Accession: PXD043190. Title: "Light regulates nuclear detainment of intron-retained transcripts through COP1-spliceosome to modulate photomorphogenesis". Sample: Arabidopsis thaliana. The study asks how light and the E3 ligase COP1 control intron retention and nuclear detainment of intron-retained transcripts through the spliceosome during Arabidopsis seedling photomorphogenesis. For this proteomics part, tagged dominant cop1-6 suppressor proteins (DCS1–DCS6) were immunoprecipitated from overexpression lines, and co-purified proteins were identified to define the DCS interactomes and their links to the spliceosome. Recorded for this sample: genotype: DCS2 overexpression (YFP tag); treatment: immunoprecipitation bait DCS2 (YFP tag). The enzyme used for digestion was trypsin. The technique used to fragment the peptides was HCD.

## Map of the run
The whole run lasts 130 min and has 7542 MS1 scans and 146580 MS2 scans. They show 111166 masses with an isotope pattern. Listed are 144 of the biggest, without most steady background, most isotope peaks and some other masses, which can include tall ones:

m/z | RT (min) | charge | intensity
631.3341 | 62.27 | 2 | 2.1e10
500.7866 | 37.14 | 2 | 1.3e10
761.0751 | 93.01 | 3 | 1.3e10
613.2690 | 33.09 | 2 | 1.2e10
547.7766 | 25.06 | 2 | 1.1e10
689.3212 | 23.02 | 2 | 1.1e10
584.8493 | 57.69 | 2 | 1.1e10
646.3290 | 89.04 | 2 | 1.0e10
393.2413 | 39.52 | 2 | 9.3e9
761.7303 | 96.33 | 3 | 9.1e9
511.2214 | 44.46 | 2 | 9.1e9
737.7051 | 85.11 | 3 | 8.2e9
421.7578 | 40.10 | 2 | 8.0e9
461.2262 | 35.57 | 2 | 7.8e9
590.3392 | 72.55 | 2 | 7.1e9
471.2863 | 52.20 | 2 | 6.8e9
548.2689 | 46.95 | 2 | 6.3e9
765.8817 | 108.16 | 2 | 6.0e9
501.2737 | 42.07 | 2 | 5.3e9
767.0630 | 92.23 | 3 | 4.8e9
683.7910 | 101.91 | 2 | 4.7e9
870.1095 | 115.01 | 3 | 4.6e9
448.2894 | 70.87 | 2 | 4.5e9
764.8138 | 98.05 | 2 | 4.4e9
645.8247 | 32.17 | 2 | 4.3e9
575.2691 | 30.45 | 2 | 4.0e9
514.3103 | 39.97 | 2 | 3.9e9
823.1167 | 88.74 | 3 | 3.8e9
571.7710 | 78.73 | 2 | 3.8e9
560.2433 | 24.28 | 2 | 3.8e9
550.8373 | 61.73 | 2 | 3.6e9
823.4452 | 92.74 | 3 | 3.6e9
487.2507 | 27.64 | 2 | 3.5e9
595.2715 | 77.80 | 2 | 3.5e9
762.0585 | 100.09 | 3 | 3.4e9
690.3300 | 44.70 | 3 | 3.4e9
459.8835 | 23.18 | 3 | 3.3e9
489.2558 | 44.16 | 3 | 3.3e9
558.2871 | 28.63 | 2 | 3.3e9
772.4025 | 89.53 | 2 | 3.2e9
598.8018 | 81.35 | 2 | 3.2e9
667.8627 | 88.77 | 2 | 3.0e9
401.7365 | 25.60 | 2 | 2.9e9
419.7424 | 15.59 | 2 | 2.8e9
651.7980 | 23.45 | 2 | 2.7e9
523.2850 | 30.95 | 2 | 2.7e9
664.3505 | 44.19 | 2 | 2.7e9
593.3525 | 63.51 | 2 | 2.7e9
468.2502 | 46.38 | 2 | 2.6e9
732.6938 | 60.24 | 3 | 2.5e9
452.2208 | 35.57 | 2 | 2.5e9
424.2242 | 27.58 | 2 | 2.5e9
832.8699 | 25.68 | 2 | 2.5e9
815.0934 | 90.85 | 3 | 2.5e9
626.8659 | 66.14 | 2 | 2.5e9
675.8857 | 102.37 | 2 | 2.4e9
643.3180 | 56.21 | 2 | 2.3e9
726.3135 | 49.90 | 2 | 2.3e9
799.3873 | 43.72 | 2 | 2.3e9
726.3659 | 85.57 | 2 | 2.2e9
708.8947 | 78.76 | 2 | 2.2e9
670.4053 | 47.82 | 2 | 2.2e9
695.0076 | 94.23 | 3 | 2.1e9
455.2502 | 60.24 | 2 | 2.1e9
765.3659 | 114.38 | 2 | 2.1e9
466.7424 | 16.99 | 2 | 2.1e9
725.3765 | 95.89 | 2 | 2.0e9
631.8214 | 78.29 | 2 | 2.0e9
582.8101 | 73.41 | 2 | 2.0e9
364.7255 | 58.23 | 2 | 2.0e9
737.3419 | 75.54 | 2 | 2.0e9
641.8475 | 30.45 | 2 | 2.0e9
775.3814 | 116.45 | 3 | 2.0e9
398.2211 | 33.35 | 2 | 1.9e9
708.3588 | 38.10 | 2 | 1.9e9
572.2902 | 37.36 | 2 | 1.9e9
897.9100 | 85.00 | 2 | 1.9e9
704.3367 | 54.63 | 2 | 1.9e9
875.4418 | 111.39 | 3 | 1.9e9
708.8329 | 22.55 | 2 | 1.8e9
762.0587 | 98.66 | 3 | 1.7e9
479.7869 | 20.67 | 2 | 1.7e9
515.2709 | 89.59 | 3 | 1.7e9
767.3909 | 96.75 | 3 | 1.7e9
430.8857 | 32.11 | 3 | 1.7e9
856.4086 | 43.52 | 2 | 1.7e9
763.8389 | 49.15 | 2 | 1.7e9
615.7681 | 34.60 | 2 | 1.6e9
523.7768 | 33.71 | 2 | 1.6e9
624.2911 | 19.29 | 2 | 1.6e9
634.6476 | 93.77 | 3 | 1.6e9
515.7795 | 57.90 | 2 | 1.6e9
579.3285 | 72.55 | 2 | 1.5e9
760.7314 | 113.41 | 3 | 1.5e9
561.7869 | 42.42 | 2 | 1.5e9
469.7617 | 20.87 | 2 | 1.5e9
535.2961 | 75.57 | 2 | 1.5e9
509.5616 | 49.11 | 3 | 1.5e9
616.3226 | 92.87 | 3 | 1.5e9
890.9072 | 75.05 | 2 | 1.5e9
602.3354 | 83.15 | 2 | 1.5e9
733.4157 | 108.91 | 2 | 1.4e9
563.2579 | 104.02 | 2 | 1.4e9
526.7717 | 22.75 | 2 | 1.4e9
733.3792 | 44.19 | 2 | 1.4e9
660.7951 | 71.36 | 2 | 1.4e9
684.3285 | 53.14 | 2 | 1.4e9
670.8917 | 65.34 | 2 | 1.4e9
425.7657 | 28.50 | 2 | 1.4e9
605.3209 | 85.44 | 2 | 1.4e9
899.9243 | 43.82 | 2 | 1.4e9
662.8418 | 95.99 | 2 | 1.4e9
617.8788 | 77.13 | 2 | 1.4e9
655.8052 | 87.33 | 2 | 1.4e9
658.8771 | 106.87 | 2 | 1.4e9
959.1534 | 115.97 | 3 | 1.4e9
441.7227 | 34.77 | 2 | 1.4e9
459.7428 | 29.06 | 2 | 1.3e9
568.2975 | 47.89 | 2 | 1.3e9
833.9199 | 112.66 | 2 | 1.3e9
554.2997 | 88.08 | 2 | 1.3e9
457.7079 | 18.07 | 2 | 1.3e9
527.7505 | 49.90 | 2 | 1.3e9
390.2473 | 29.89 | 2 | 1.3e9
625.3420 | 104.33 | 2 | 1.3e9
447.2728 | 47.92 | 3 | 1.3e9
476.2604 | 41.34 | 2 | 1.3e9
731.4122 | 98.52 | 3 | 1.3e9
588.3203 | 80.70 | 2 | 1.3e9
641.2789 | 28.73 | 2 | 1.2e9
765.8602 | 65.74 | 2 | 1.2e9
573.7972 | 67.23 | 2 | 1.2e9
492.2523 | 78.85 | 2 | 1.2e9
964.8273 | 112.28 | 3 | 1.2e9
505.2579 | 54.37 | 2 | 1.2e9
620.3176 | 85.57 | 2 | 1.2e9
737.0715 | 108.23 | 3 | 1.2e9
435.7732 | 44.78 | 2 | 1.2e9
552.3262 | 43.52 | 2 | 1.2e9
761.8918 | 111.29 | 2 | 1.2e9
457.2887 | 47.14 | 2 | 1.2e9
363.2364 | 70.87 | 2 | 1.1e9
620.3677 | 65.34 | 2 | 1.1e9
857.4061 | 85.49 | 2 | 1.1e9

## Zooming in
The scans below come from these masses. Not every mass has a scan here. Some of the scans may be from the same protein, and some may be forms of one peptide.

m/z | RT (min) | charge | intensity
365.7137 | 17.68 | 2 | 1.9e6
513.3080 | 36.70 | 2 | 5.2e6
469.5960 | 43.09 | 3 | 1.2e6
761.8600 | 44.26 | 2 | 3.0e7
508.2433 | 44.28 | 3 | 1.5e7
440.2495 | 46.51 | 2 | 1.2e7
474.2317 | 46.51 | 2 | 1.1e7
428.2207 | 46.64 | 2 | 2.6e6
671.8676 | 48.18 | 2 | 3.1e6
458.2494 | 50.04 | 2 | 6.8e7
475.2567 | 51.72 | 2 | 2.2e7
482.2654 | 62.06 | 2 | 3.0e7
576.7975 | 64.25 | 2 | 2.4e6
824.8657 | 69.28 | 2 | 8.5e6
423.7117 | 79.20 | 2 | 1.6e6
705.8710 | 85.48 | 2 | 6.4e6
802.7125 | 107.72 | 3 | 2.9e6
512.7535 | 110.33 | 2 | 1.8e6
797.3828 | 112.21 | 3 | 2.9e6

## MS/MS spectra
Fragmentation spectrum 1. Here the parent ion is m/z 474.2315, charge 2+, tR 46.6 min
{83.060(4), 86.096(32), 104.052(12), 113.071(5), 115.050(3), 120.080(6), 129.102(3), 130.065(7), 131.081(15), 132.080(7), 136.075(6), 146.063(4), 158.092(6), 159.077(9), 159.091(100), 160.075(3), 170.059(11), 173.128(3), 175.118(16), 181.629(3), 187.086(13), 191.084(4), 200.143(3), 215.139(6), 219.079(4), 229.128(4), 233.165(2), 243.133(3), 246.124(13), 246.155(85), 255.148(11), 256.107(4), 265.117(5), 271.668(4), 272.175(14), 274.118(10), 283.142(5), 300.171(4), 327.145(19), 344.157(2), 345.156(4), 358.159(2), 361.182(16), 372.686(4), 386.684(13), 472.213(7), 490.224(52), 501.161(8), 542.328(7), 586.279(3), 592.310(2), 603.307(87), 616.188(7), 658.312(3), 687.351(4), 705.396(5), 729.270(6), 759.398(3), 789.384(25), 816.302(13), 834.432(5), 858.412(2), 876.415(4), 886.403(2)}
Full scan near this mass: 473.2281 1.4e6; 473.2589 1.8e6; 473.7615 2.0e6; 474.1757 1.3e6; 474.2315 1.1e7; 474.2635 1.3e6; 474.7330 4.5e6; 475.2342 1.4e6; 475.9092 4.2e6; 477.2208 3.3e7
Sequences that fit:
  ASWLEDAR (prob. 99%)
Peak assignments: Imm-W at 159.091, y5 at 603.307, y2 at 246.155, y4 at 490.224, Imm-L/I at 86.096, y6 at 789.384, b3-H2O at 327.145, y3 at 361.182, y1 at 175.118, a2 at 131.081, WL-CO internal at 272.175, SW-CO internal at 246.124, y6-NH3²⁺ at 386.684, SW internal at 274.118, b2 at 159.077, y4-H2O at 472.213, y1-NH3 at 158.092, LE-CO internal at 215.139, SW-H2O internal at 256.107, y7 at 876.415, b3 at 345.156, WL internal at 300.171, y2-NH3 at 229.128, LE internal at 243.133, y5-NH3 at 586.279, y3-NH3 at 344.157, LED internal at 358.159, y7-H2O at 858.412

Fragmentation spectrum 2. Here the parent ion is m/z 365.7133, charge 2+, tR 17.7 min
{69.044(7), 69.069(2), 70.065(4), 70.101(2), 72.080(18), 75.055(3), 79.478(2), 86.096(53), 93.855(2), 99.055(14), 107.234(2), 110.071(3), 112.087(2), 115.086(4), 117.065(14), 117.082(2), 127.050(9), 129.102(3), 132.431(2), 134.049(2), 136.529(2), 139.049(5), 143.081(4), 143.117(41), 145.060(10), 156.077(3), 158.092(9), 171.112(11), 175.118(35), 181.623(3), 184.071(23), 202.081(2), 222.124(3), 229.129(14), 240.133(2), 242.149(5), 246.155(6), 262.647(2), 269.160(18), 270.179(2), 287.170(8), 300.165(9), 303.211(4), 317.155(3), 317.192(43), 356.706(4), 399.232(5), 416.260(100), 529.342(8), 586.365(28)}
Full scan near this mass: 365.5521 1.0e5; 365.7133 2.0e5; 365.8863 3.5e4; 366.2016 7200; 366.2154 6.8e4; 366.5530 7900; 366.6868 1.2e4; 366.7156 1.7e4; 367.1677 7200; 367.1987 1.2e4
Sequences that fit:
  GSGIVAAR (prob. 99%)
Peak assignments: y4 at 416.260, Imm-L/I at 86.096, y3 at 317.192, GI-CO internal at 143.117, y1 at 175.118, y6 at 586.365, b3-H2O at 184.071, Imm-V at 72.080, a2 at 117.065, y2-NH3 at 229.129, GI internal at 171.112, b2 at 145.060, b2-H2O at 127.050, y1-NH3 at 158.092, y3-NH3 at 300.165, y5 at 529.342, y2 at 246.155, y4-NH3 at 399.232, VAA internal at 242.149, AA internal at 143.081, precursor-H2O²⁺ at 356.706, AA-CO internal at 115.086, Imm-R-NH3 at 112.087, GIV internal at 270.179, b3 at 202.081

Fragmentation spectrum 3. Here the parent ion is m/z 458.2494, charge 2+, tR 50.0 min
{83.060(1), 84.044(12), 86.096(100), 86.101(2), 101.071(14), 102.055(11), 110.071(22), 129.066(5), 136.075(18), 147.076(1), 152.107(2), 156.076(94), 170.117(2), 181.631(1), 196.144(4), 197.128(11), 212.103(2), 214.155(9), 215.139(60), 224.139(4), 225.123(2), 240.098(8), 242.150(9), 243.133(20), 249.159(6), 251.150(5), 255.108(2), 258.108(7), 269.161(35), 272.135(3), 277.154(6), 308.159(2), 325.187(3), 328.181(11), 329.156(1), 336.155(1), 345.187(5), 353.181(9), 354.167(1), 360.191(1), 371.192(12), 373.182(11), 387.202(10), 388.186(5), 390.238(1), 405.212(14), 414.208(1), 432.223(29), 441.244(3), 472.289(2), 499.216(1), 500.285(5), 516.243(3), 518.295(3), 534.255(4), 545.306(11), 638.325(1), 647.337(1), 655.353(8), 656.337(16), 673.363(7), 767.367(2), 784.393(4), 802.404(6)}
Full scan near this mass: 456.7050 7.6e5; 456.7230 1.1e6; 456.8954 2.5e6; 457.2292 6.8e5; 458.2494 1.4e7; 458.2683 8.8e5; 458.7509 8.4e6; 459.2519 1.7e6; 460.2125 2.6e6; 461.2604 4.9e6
Sequences that fit:
  LEQIYLH (prob. 50%)
  IEQIYLH (prob. 50%)
The I/L forms fit the peaks equally well.
Peak assignments, assuming the first: Imm-L/I at 86.096, y1 at 156.076, a2 at 215.139, y2 at 269.161, y3 at 432.223, Imm-H at 110.071, b2 at 243.133, Imm-Y at 136.075, y5-NH3 at 656.337, QIY internal at 405.212, Imm-Q at 101.071, b3 at 371.192, Imm-E-H2O at 84.044, y4 at 545.306, Imm-E at 102.055, QI internal at 242.150, QI-CO internal at 214.155, b3-H2O at 353.181, EQ-H2O internal at 240.098, EQ internal at 258.108, y5 at 673.363, IY-CO internal at 249.159, y6 at 802.404, IY internal at 277.154, y2-H2O at 251.150, EQIY internal at 534.255, y6-H2O at 784.393, QIYL internal at 518.295, b2-H2O at 225.123, b5 at 647.337, IYL internal at 390.238, b3-NH3 at 354.167

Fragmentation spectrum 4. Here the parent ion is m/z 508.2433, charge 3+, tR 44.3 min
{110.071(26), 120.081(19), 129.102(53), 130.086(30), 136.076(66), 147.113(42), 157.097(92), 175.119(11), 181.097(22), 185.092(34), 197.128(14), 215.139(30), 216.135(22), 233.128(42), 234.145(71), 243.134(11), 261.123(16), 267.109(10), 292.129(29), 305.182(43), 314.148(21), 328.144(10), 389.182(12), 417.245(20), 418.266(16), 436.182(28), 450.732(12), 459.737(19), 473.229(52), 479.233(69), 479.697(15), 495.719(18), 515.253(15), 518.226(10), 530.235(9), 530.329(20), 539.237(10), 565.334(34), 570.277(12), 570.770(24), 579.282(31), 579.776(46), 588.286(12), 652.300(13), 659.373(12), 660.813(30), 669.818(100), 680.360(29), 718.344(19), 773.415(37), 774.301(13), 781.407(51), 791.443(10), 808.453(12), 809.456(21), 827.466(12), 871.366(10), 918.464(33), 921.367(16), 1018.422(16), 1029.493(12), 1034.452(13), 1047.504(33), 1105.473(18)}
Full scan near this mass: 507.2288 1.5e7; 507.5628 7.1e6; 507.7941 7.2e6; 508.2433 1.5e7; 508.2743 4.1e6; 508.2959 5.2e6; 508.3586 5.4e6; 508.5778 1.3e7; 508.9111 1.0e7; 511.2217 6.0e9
Sequences that fit:
  SPYQEHTDFLASK (prob. 99%)
Peak assignments: y11²⁺ at 669.818, a2 at 157.097, y2 at 234.145, y12³⁺ at 479.233, Imm-Y at 136.076, y1-H2O at 129.102, y7 at 781.407, y10-NH3²⁺ at 579.776, y3 at 305.182, PY-CO internal at 233.128, y1 at 147.113, y5 at 565.334, b2 at 185.092, y8 at 918.464, y9 at 1047.504, y10-H2O²⁺ at 579.282, y11-H2O²⁺ at 660.813, y1-NH3 at 130.086, YQ internal at 292.129, y6 at 680.360, Imm-H at 110.071, y2-H2O at 216.135, y8²⁺ at 459.737, Imm-F at 120.081, y12²⁺ at 718.344, PY internal at 261.123, y4 at 418.266, y9-H2O²⁺ at 515.253, b8²⁺ at 479.697, y10²⁺ at 588.286, PYQ internal at 389.182, y8-H2O²⁺ at 450.732, y9-H2O at 1029.493, EH internal at 267.109, PYQE internal at 518.226

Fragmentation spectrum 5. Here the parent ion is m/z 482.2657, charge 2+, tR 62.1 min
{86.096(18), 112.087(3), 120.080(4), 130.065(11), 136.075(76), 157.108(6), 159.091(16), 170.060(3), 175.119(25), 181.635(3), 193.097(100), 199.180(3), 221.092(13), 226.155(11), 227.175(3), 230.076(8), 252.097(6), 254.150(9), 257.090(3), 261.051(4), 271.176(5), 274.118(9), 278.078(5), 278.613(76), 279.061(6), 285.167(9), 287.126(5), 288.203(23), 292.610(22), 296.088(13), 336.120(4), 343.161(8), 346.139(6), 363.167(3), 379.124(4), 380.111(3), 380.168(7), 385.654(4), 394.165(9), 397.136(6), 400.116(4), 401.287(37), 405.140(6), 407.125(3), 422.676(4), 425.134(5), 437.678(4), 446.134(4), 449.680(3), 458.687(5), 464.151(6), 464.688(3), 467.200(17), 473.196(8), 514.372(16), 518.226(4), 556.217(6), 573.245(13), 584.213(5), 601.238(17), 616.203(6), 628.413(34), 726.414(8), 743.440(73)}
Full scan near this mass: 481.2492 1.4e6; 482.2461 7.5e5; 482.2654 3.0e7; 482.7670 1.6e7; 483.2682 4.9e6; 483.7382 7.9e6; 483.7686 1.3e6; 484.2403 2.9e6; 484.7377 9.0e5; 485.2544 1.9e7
Sequences that fit:
  GYDNLILR (prob. 99%)
Peak assignments: a2 at 193.097, Imm-Y at 136.075, y6 at 743.440, y3 at 401.287, y5 at 628.413, y1 at 175.119, y2 at 288.203, Imm-L/I at 86.096, y4 at 514.372, b2 at 221.092, y6-NH3 at 726.414, DNL internal at 343.161, DN internal at 230.076, y1-H2O at 157.108, y2-NH3 at 271.176, b3 at 336.120, LI internal at 227.175, LI-CO internal at 199.180, Imm-R-NH3 at 112.087

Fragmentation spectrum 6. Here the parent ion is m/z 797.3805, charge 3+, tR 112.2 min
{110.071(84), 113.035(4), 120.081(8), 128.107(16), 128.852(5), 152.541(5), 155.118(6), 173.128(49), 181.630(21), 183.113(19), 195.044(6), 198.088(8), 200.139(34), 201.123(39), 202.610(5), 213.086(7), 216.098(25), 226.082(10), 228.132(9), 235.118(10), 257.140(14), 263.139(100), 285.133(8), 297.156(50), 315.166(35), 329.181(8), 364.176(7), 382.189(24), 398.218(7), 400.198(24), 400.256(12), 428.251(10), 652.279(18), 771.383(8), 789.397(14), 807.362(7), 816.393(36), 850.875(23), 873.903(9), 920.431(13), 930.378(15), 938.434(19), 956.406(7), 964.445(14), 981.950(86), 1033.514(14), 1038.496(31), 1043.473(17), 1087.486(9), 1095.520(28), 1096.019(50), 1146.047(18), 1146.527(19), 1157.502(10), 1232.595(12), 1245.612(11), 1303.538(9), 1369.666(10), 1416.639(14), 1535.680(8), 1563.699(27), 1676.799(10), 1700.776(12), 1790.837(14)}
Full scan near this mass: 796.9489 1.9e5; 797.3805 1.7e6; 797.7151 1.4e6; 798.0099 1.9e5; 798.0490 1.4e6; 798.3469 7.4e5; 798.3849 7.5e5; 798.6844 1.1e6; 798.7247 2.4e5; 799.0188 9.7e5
Sequences that fit:
  VTNLSEDTREPDLMELFHPF (prob. 99%)
Peak assignments: y2 at 263.139, y16²⁺ at 981.950, Imm-H at 110.071, y18²⁺ M+1 at 1096.019, b3-H2O at 297.156, a2 at 173.128, b2 at 201.123, y13²⁺ at 816.393, b3 at 315.166, NL-CO internal at 200.139, y17²⁺ at 1038.496, y18²⁺ at 1095.520, TN internal at 216.098, y3 at 400.198, y3-H2O at 382.189, b2-H2O at 183.113, y15²⁺ at 938.434, y19²⁺ at 1146.047, y8 at 1033.514, y6 at 789.397, FH-CO internal at 257.140, y7 at 920.431, a4 at 400.256, y10 at 1245.612, HP internal at 235.118, b4 at 428.251, y14²⁺ at 873.903, NL internal at 228.132, y6-H2O at 771.383, FH internal at 285.133, TN-H2O internal at 198.088, TNL internal at 329.181, Imm-F at 120.081, LFH internal at 398.218, PD internal at 213.086

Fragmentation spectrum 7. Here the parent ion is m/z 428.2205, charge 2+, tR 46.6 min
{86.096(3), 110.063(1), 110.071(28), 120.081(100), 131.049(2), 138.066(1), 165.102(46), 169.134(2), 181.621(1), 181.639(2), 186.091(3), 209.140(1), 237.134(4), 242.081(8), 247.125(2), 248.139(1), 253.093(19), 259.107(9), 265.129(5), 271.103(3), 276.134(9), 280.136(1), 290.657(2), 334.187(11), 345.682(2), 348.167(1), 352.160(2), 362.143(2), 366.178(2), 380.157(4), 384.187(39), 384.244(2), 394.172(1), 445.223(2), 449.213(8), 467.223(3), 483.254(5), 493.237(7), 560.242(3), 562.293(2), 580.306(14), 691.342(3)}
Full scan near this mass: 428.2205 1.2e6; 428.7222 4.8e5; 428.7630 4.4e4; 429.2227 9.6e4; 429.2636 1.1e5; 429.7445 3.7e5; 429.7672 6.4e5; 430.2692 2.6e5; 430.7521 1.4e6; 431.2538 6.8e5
Sequences that fit:
  FQPVHDL (prob. 95%)
Peak assignments: Imm-F at 120.081, y3 at 384.187, Imm-H at 110.071, HD internal at 253.093, y5 at 580.306, PVH internal at 334.187, b2-NH3 at 259.107, b2 at 276.134, PVHD internal at 449.213, y4 at 483.254, VH internal at 237.134, Imm-L/I at 86.096, y6-NH3 at 691.342, VHD internal at 352.160, y5-H2O at 562.293, y3-H2O at 366.178, y6-H2O²⁺ at 345.682, y2 at 247.125, y5²⁺ at 290.657, a2 at 248.139, VH-CO internal at 209.140

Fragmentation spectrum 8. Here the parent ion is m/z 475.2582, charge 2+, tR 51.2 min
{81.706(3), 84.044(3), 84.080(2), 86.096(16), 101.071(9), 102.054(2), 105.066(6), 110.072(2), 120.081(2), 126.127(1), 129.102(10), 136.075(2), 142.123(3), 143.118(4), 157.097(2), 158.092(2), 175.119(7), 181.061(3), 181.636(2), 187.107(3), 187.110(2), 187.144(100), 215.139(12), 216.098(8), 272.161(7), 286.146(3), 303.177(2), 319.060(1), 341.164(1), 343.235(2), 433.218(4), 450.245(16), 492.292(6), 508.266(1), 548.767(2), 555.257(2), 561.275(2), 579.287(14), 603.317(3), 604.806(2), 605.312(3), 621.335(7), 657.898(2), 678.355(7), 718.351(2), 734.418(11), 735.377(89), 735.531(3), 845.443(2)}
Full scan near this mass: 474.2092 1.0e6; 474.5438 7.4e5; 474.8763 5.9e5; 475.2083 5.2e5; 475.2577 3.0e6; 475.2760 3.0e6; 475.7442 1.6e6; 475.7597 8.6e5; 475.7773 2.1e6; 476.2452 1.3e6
Sequences that fit:
  TIGVEFGAR (prob. 99%)
Peak assignments: a2 at 187.144, y7 at 735.377, Imm-L/I at 86.096, y4 at 450.245, y5 at 579.287, b2 at 215.139, GV-CO internal at 129.102, y6 at 678.355, b3 at 272.161, y1 at 175.119, y4-NH3 at 433.218, Imm-E-H2O at 84.044, y3 at 303.177, Imm-F at 120.081, y5-H2O at 561.275, Imm-E at 102.054, y1-NH3 at 158.092, GV internal at 157.097, y7-NH3 at 718.351

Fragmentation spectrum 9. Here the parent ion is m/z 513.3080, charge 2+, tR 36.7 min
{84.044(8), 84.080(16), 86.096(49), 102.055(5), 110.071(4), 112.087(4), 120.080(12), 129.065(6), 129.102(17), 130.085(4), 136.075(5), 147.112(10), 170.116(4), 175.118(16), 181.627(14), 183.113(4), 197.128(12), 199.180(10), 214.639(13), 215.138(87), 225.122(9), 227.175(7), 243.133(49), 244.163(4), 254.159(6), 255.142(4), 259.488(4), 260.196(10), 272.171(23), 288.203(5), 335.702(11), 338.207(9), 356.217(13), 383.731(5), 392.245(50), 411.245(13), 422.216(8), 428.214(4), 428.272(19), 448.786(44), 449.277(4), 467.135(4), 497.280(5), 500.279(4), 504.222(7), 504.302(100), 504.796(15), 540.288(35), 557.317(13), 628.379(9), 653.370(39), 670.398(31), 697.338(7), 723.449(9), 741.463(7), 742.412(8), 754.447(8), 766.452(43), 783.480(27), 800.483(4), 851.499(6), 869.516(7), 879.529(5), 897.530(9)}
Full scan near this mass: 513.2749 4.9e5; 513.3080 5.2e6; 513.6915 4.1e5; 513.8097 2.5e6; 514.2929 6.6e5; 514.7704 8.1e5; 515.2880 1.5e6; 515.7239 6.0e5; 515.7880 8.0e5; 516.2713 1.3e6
Sequences that fit:
  EILLERPR (prob. 99%)
Peak assignments: precursor-H2O²⁺ at 504.302, a2 at 215.138, y6²⁺ at 392.245, Imm-L/I at 86.096, b2 at 243.133, y7²⁺ at 448.786, y6-NH3 at 766.452, y5-NH3 at 653.370, y4-NH3 at 540.288, y5 at 670.398, y6 at 783.480, y2 at 272.171, y3 at 428.272, y1 at 175.118, precursor-NH3²⁺ at 504.796, y4 at 557.317, b3 at 356.217, y3-NH3 at 411.245, y5²⁺ at 335.702, IL-CO internal at 199.180, b2-H2O at 225.122, b3-H2O at 338.207, b6 at 754.447, Imm-E-H2O at 84.044, IL internal at 227.175, y2-H2O at 254.159, b7 at 851.499, a1 at 102.055, y6-NH3²⁺ at 383.731, Imm-R-NH3 at 112.087, y2-NH3 at 255.142

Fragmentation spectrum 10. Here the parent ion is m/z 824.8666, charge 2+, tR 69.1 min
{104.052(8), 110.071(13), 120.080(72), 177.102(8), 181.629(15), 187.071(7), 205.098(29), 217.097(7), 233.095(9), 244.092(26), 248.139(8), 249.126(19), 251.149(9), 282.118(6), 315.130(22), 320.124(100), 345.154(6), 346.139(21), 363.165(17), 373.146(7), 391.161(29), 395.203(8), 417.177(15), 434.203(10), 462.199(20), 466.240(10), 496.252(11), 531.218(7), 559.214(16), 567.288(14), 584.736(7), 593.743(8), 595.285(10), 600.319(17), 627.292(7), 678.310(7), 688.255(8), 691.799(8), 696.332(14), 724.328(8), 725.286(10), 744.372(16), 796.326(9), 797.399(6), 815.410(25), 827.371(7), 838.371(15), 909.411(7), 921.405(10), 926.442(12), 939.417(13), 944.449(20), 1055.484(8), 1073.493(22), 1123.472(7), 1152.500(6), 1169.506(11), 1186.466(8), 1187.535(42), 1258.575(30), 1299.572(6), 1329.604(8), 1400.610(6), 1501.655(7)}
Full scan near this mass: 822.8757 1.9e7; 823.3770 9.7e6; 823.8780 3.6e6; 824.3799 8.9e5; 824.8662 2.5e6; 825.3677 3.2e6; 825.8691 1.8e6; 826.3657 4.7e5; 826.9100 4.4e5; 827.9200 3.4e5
Sequences that fit:
  FGDAANEEAGSHLTMV (prob. 99%)
Peak assignments: b3 at 320.124, Imm-F at 120.080, y11 at 1187.535, y12 at 1258.575, b4 at 391.161, b2 at 205.098, NE internal at 244.092, y8 at 815.410, ANE internal at 315.130, y10 at 1073.493, y9 at 944.449, b5 at 462.199, y2 at 249.126, a4 at 363.165, y5 at 600.319, y7 at 744.372, b6-NH3 at 559.214, Imm-H at 110.071, y9-H2O at 926.442, a5 at 434.203, TM internal at 233.095, HL internal at 251.149, Imm-M at 104.052, GSHL internal at 395.203, b12²⁺ at 593.743, b12 at 1186.466, a2 at 177.102, y13 at 1329.604, y10-H2O at 1055.484, b7-NH3 at 688.255, b14-H2O²⁺ at 691.799, DA internal at 187.071, b4-H2O at 373.146, b12-H2O²⁺ at 584.736, y15 at 1501.655, GSH internal at 282.118, b13 at 1299.572, y8-H2O at 797.399, b14 at 1400.610

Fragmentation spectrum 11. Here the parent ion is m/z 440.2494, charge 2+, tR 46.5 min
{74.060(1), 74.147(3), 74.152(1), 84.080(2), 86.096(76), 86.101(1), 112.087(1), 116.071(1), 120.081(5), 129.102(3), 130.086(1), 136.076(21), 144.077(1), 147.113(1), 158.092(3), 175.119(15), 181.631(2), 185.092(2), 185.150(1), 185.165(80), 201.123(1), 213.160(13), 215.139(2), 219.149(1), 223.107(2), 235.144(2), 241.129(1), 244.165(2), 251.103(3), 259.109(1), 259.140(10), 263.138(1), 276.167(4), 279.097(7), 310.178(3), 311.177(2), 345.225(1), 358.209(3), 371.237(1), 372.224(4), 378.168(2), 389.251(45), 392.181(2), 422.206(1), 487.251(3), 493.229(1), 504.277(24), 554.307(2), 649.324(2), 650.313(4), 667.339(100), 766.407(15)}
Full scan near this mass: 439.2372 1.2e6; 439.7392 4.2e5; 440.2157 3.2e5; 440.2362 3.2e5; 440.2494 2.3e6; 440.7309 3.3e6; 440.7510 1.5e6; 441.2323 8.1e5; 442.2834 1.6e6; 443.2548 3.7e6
Sequences that fit:
  LVYDITR (prob. 65%)
  IVYDITR (prob. 30%)
The I/L forms fit the peaks equally well.
Peak assignments, assuming the first: y5 at 667.339, a2 at 185.165, Imm-L/I at 86.096, y3 at 389.251, y4 at 504.277, Imm-Y at 136.076, y1 at 175.119, y6 at 766.407, b2 at 213.160, y2-NH3 at 259.140, YD internal at 279.097, y2 at 276.167, y5-NH3 at 650.313, y3-NH3 at 372.224, y1-NH3 at 158.092, b3-H2O at 358.209, YD-CO internal at 251.103, y4-NH3 at 487.251, VY-CO internal at 235.144, IT internal at 215.139, YDI internal at 392.181, y5-H2O at 649.324, VYD internal at 378.168, YDIT internal at 493.229, y3-H2O at 371.237, Imm-T at 74.060, Imm-R-NH3 at 112.087, VY internal at 263.138

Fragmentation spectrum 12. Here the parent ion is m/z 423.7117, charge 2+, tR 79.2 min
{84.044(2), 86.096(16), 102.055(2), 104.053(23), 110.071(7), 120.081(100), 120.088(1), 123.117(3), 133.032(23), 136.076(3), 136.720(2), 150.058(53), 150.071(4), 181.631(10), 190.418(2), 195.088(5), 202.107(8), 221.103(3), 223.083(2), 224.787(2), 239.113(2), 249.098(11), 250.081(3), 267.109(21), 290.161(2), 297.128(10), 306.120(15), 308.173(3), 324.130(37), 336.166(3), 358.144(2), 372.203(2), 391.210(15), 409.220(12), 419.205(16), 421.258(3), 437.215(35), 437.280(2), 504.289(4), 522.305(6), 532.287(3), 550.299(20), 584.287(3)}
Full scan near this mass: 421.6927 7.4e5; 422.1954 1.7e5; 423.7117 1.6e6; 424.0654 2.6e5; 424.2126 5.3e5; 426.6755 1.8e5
Sequences that fit:
  EHGLIFM (prob. 98%)
Peak assignments: Imm-F at 120.081, y1 at 150.058, b3 at 324.130, b4 at 437.215, Imm-M at 104.053, b2 at 267.109, b5 at 550.299, b4-H2O at 419.205, Imm-L/I at 86.096, b3-H2O at 306.120, a4 at 409.220, b2-H2O at 249.098, y2 at 297.128, Imm-H at 110.071, a5 at 522.305, HG internal at 195.088, HGL internal at 308.173, b5-H2O at 532.287, HGLI internal at 421.258, Imm-E-H2O at 84.044, a1 at 102.055, a2 at 239.113

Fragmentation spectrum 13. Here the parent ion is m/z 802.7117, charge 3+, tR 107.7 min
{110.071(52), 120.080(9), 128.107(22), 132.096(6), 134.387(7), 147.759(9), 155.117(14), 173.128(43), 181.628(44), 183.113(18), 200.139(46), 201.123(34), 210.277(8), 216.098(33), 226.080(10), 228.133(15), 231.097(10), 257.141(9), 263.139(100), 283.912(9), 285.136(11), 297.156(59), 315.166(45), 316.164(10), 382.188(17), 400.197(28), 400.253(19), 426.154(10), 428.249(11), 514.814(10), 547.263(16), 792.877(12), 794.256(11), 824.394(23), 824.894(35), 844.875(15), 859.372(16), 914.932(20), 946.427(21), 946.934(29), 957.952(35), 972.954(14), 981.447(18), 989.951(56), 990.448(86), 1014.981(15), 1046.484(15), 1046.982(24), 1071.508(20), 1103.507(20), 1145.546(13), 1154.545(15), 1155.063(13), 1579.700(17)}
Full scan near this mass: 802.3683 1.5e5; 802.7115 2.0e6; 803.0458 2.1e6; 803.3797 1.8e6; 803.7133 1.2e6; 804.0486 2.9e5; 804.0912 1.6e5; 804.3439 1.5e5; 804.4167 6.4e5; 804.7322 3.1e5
Compared with scan 6, this peptide measures about 15.99 Da heavier. The peaks in common include that scan's b2, b3, b4, y2 and y3. Shifted by that mass, divided by the ion's charge: scan 6's y13²⁺ to 824.394, y15²⁺ to 946.427, y16²⁺ to 989.951, y17²⁺ to 1046.484, y18²⁺ to 1103.507.
Sequences that fit:
  VTNLSEDTREPDLM[+15.9949]ELFHPF (prob. 90%)
Peak assignments: y2 at 263.139, y16²⁺ M+1 at 990.448, b3-H2O at 297.156, y16²⁺ at 989.951, Imm-H at 110.071, NL-CO internal at 200.139, b3 at 315.166, a2 at 173.128, y13²⁺ M+1 at 824.894, b2 at 201.123, TN internal at 216.098, y15²⁺ M+1 at 946.934, y3 at 400.197, y17²⁺ M+1 at 1046.982, y13²⁺ at 824.394, y15²⁺ at 946.427, y18-CH4SO²⁺ at 1071.508, y18²⁺ at 1103.507, a4 at 400.253, b2-H2O at 183.113, y3-H2O at 382.188, y4 at 547.263, y17²⁺ at 1046.484, NL internal at 228.133, b10 at 1145.546, b4 at 428.249, FH internal at 285.136, FH-CO internal at 257.141, Imm-F at 120.080

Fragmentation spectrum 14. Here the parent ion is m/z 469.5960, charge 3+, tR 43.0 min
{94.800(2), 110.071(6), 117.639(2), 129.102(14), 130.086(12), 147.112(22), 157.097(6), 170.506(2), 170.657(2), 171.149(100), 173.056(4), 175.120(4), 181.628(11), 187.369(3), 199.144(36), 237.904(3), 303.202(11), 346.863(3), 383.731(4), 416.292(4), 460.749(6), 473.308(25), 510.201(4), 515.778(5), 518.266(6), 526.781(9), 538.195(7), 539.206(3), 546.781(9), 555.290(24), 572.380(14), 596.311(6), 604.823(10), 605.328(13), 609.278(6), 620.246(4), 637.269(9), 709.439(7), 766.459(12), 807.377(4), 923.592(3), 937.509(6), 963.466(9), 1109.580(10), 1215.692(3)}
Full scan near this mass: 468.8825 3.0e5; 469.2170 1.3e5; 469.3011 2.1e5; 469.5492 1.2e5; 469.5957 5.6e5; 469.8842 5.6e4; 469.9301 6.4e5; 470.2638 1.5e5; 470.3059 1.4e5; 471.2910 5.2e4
Sequences that fit:
  VVVGDGNGHVGLGVK (prob. 99%)
Peak assignments: a2 at 171.149, b2 at 199.144, y5 at 473.308, y12²⁺ at 555.290, y1 at 147.112, y6 at 572.380, y1-H2O at 129.102, y13²⁺ M+1 at 605.328, y8 at 766.459, y1-NH3 at 130.086, y3 at 303.202, y13²⁺ at 604.823, y12 at 1109.580, y12-NH3²⁺ at 546.781, y11²⁺ at 526.781, y7 at 709.439, y11-NH3²⁺ at 518.266, y10-NH3²⁺ at 460.749, Imm-H at 110.071, y13-NH3²⁺ at 596.311, VG internal at 157.097, y10 at 937.509, y4 at 416.292, y8²⁺ at 383.731, GD internal at 173.056

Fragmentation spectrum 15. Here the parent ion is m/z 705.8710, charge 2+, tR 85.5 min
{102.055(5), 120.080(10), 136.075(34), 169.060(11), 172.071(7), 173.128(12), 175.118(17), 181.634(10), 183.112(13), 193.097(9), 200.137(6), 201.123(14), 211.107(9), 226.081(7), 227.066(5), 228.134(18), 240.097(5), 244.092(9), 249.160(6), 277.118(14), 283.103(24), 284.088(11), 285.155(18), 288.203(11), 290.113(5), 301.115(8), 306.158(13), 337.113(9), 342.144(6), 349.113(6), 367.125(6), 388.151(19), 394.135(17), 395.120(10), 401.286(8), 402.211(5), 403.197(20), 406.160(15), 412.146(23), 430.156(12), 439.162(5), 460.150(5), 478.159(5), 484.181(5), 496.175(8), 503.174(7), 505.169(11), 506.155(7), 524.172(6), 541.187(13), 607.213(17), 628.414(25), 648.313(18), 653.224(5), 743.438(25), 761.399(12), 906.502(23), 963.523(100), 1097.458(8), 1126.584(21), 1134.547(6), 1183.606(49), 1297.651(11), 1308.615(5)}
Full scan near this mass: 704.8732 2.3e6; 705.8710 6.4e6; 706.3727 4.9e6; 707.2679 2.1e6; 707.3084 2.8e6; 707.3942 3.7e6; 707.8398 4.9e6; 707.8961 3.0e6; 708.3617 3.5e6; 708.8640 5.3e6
Against scan 5, the neutral mass is about 447.21 Da heavier. The peaks in common include that scan's y1, y2, y3, y5 and y6.
Sequences that fit:
  LNGYGYDNLILR (prob. 99%)
Peak assignments: y8 at 963.523, y10 at 1183.606, Imm-Y at 136.075, y6 at 743.438, y5 at 628.414, y7 at 906.502, y9 at 1126.584, b2 at 228.134, b3 at 285.155, y1 at 175.118, y11 at 1297.651, y2 at 288.203, b2-NH3 at 211.107, y3 at 401.286, NG internal at 172.071, a2 at 200.137

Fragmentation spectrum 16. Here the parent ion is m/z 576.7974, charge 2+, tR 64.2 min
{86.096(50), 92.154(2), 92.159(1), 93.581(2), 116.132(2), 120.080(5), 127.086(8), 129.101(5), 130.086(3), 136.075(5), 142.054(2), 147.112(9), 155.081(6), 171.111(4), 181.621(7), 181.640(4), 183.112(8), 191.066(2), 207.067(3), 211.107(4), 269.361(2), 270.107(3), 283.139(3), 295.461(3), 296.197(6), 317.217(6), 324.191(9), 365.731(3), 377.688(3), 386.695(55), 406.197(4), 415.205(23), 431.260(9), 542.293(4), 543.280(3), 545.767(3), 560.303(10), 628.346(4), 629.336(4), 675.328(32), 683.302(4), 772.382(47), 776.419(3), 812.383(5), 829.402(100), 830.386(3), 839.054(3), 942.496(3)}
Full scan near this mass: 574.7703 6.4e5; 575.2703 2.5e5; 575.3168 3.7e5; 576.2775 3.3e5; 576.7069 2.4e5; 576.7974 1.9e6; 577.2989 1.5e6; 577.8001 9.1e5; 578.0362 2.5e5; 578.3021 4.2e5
Sequences that fit:
  [-17.0265]-QVIGPDENGLK (prob. 99%)
Peak assignments: y8 at 829.402, y7²⁺ at 386.695, Imm-L/I at 86.096, y7 at 772.382, y6 at 675.328, y8²⁺ at 415.205, y5 at 560.303, y4 at 431.260, b3 at 324.191, y1 at 147.112, GP-CO internal at 127.086, a2 at 183.112, GP internal at 155.081, a3 at 296.197, y3 at 317.217, y1-H2O at 129.101, y8-NH3 at 812.383, IG internal at 171.111, y5-H2O at 542.293, b2 at 211.107, y8-H2O²⁺ at 406.197, GPD internal at 270.107, y7-H2O²⁺ at 377.688, y5-NH3 at 543.280, y9 at 942.496, y1-NH3 at 130.086

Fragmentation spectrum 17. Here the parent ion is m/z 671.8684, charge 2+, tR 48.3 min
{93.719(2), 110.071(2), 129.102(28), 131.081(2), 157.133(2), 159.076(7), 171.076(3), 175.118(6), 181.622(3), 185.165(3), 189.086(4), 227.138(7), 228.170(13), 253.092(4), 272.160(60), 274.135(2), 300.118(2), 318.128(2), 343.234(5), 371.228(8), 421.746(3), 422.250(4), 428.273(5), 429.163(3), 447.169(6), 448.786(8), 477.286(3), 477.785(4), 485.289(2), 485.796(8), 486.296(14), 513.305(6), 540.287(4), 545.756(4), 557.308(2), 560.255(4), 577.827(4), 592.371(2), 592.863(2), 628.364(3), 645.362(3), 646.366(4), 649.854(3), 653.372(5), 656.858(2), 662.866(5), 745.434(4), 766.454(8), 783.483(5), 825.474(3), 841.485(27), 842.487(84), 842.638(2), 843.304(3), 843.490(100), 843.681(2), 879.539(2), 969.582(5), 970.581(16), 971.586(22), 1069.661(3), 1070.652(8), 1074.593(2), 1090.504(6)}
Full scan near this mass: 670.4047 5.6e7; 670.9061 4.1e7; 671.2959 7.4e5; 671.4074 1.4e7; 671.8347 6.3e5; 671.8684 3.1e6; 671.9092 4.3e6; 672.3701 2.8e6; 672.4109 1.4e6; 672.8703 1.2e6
Relative to scan 9, this peptide measures about 317.12 Da heavier. Shared peaks include scan 9's y1, y3, y4, y6 and y7²⁺. Moved by the same mass: scan 9's b2 to 560.255 (b5 here).
Sequences that fit:
  STEEILLERPR (prob. 90%)
Peak assignments: y7²⁺ at 448.786, y6-NH3 at 766.454, b4 at 447.169, y1 at 175.118, y8²⁺ at 513.305, y6 at 783.483, precursor-H2O²⁺ at 662.866, y5-NH3 at 653.372, y3 at 428.273, y4-NH3 at 540.287, y9²⁺ at 577.827, b5 at 560.255, b2 at 189.086, b4-H2O at 429.163, b2-H2O at 171.076, y4 at 557.308, b3-H2O at 300.118, y7-NH3 at 879.539, b3 at 318.128

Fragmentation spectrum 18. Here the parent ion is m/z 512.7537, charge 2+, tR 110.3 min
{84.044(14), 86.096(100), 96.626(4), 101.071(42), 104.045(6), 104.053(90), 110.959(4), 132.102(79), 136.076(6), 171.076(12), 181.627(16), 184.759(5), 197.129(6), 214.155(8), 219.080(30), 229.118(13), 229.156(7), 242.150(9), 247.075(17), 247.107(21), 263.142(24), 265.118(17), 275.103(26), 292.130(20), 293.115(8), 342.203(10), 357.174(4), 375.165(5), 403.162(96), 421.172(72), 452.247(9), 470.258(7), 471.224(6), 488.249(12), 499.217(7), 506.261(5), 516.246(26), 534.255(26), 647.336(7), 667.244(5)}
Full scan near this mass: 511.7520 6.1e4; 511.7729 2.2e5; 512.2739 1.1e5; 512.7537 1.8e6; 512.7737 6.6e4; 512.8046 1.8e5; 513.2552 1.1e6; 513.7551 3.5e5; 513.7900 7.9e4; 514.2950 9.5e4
Sequences that fit:
  EYQIIDML (prob. 99%)
Peak assignments: Imm-L/I at 86.096, b3-H2O at 403.162, Imm-M at 104.053, y1 at 132.102, b3 at 421.172, Imm-Q at 101.071, DM-CO internal at 219.080, b2-H2O at 275.103, b4 at 534.255, b4-H2O at 516.246, y2 at 263.142, YQ internal at 292.130, DM internal at 247.075, a2 at 265.118, Imm-E-H2O at 84.044, ID internal at 229.118, IID internal at 342.203, QI internal at 242.150, QI-CO internal at 214.155, b2 at 293.115, QIID internal at 470.258, b5 at 647.336, Imm-Y at 136.076, a4 at 506.261

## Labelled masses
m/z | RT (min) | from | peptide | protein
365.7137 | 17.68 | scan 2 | GSGIVAAR | RPS2C (or a close relative)
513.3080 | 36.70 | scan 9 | EILLERPR | Eukaryotic translation initiation factor 3 subunit G (A0A7G2EKT1)
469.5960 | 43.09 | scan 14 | VVVGDGNGHVGLGVK | RPS2C (or a close relative)
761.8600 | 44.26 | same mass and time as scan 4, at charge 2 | SPYQEHTDFLASK | RPS2C
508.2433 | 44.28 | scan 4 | SPYQEHTDFLASK | RPS2C
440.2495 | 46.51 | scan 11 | LVYDITR (I or L uncertain) | RABB1C (or a close relative)
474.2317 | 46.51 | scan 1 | ASWLEDAR | RABB1C (or a close relative)
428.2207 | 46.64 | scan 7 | FQPVHDL | RABB1C (or a close relative)
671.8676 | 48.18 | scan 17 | STEEILLERPR | Eukaryotic translation initiation factor 3 subunit G (A0A7G2EKT1)
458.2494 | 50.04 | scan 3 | LEQIYLH (I or L uncertain) | RPS2C (or a close relative)
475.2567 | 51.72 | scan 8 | TIGVEFGAR | RABB1C (or a close relative)
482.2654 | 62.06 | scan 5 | GYDNLILR | Eukaryotic translation initiation factor 3 subunit G (A0A7G2EKT1)
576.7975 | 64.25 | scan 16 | [-17.0265]-QVIGPDENGLK | Eukaryotic translation initiation factor 3 subunit G (A0A7G2EKT1)
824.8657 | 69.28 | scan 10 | FGDAANEEAGSHLTMV | Eukaryotic translation initiation factor 3 subunit G (A0A7G2EKT1)
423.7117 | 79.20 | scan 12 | EHGLIFM | RABB1C (or a close relative)
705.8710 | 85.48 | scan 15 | LNGYGYDNLILR | Eukaryotic translation initiation factor 3 subunit G (A0A7G2EKT1)
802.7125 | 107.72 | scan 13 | VTNLSEDTREPDLM[+15.9949]ELFHPF | Eukaryotic translation initiation factor 3 subunit G (A0A7G2EKT1)
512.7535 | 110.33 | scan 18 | EYQIIDML | RPS2C
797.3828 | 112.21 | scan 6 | VTNLSEDTREPDLMELFHPF | Eukaryotic translation initiation factor 3 subunit G (A0A7G2EKT1)

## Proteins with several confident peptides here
- Scans 1, 7, 8, 11 and 12: 5 peptides of Ras-related protein RABB1c (RABB1C, P92963). These scans cover residues 31-46, 84-90, 98-105 and 140-146 of its 211 residues. Each could also come from a close relative.
- Scans 2, 3, 4, 14 and 18: 5 peptides of Small ribosomal subunit protein uS5x (RPS2C, P49688). These scans cover residues 72-78, 84-91, 122-136, 195-202 and 258-270 of its 285 residues. 3 of the peptides could also come from a close relative.
- Scans 5, 6, 9, 10, 13, 15, 16 and 17: 7 peptides of Eukaryotic translation initiation factor 3 subunit G (AT9943_LOCUS10712, A0A7G2EKT1). These scans cover residues 276-286, 329-355, 462-481 and 519-530 of its 539 residues.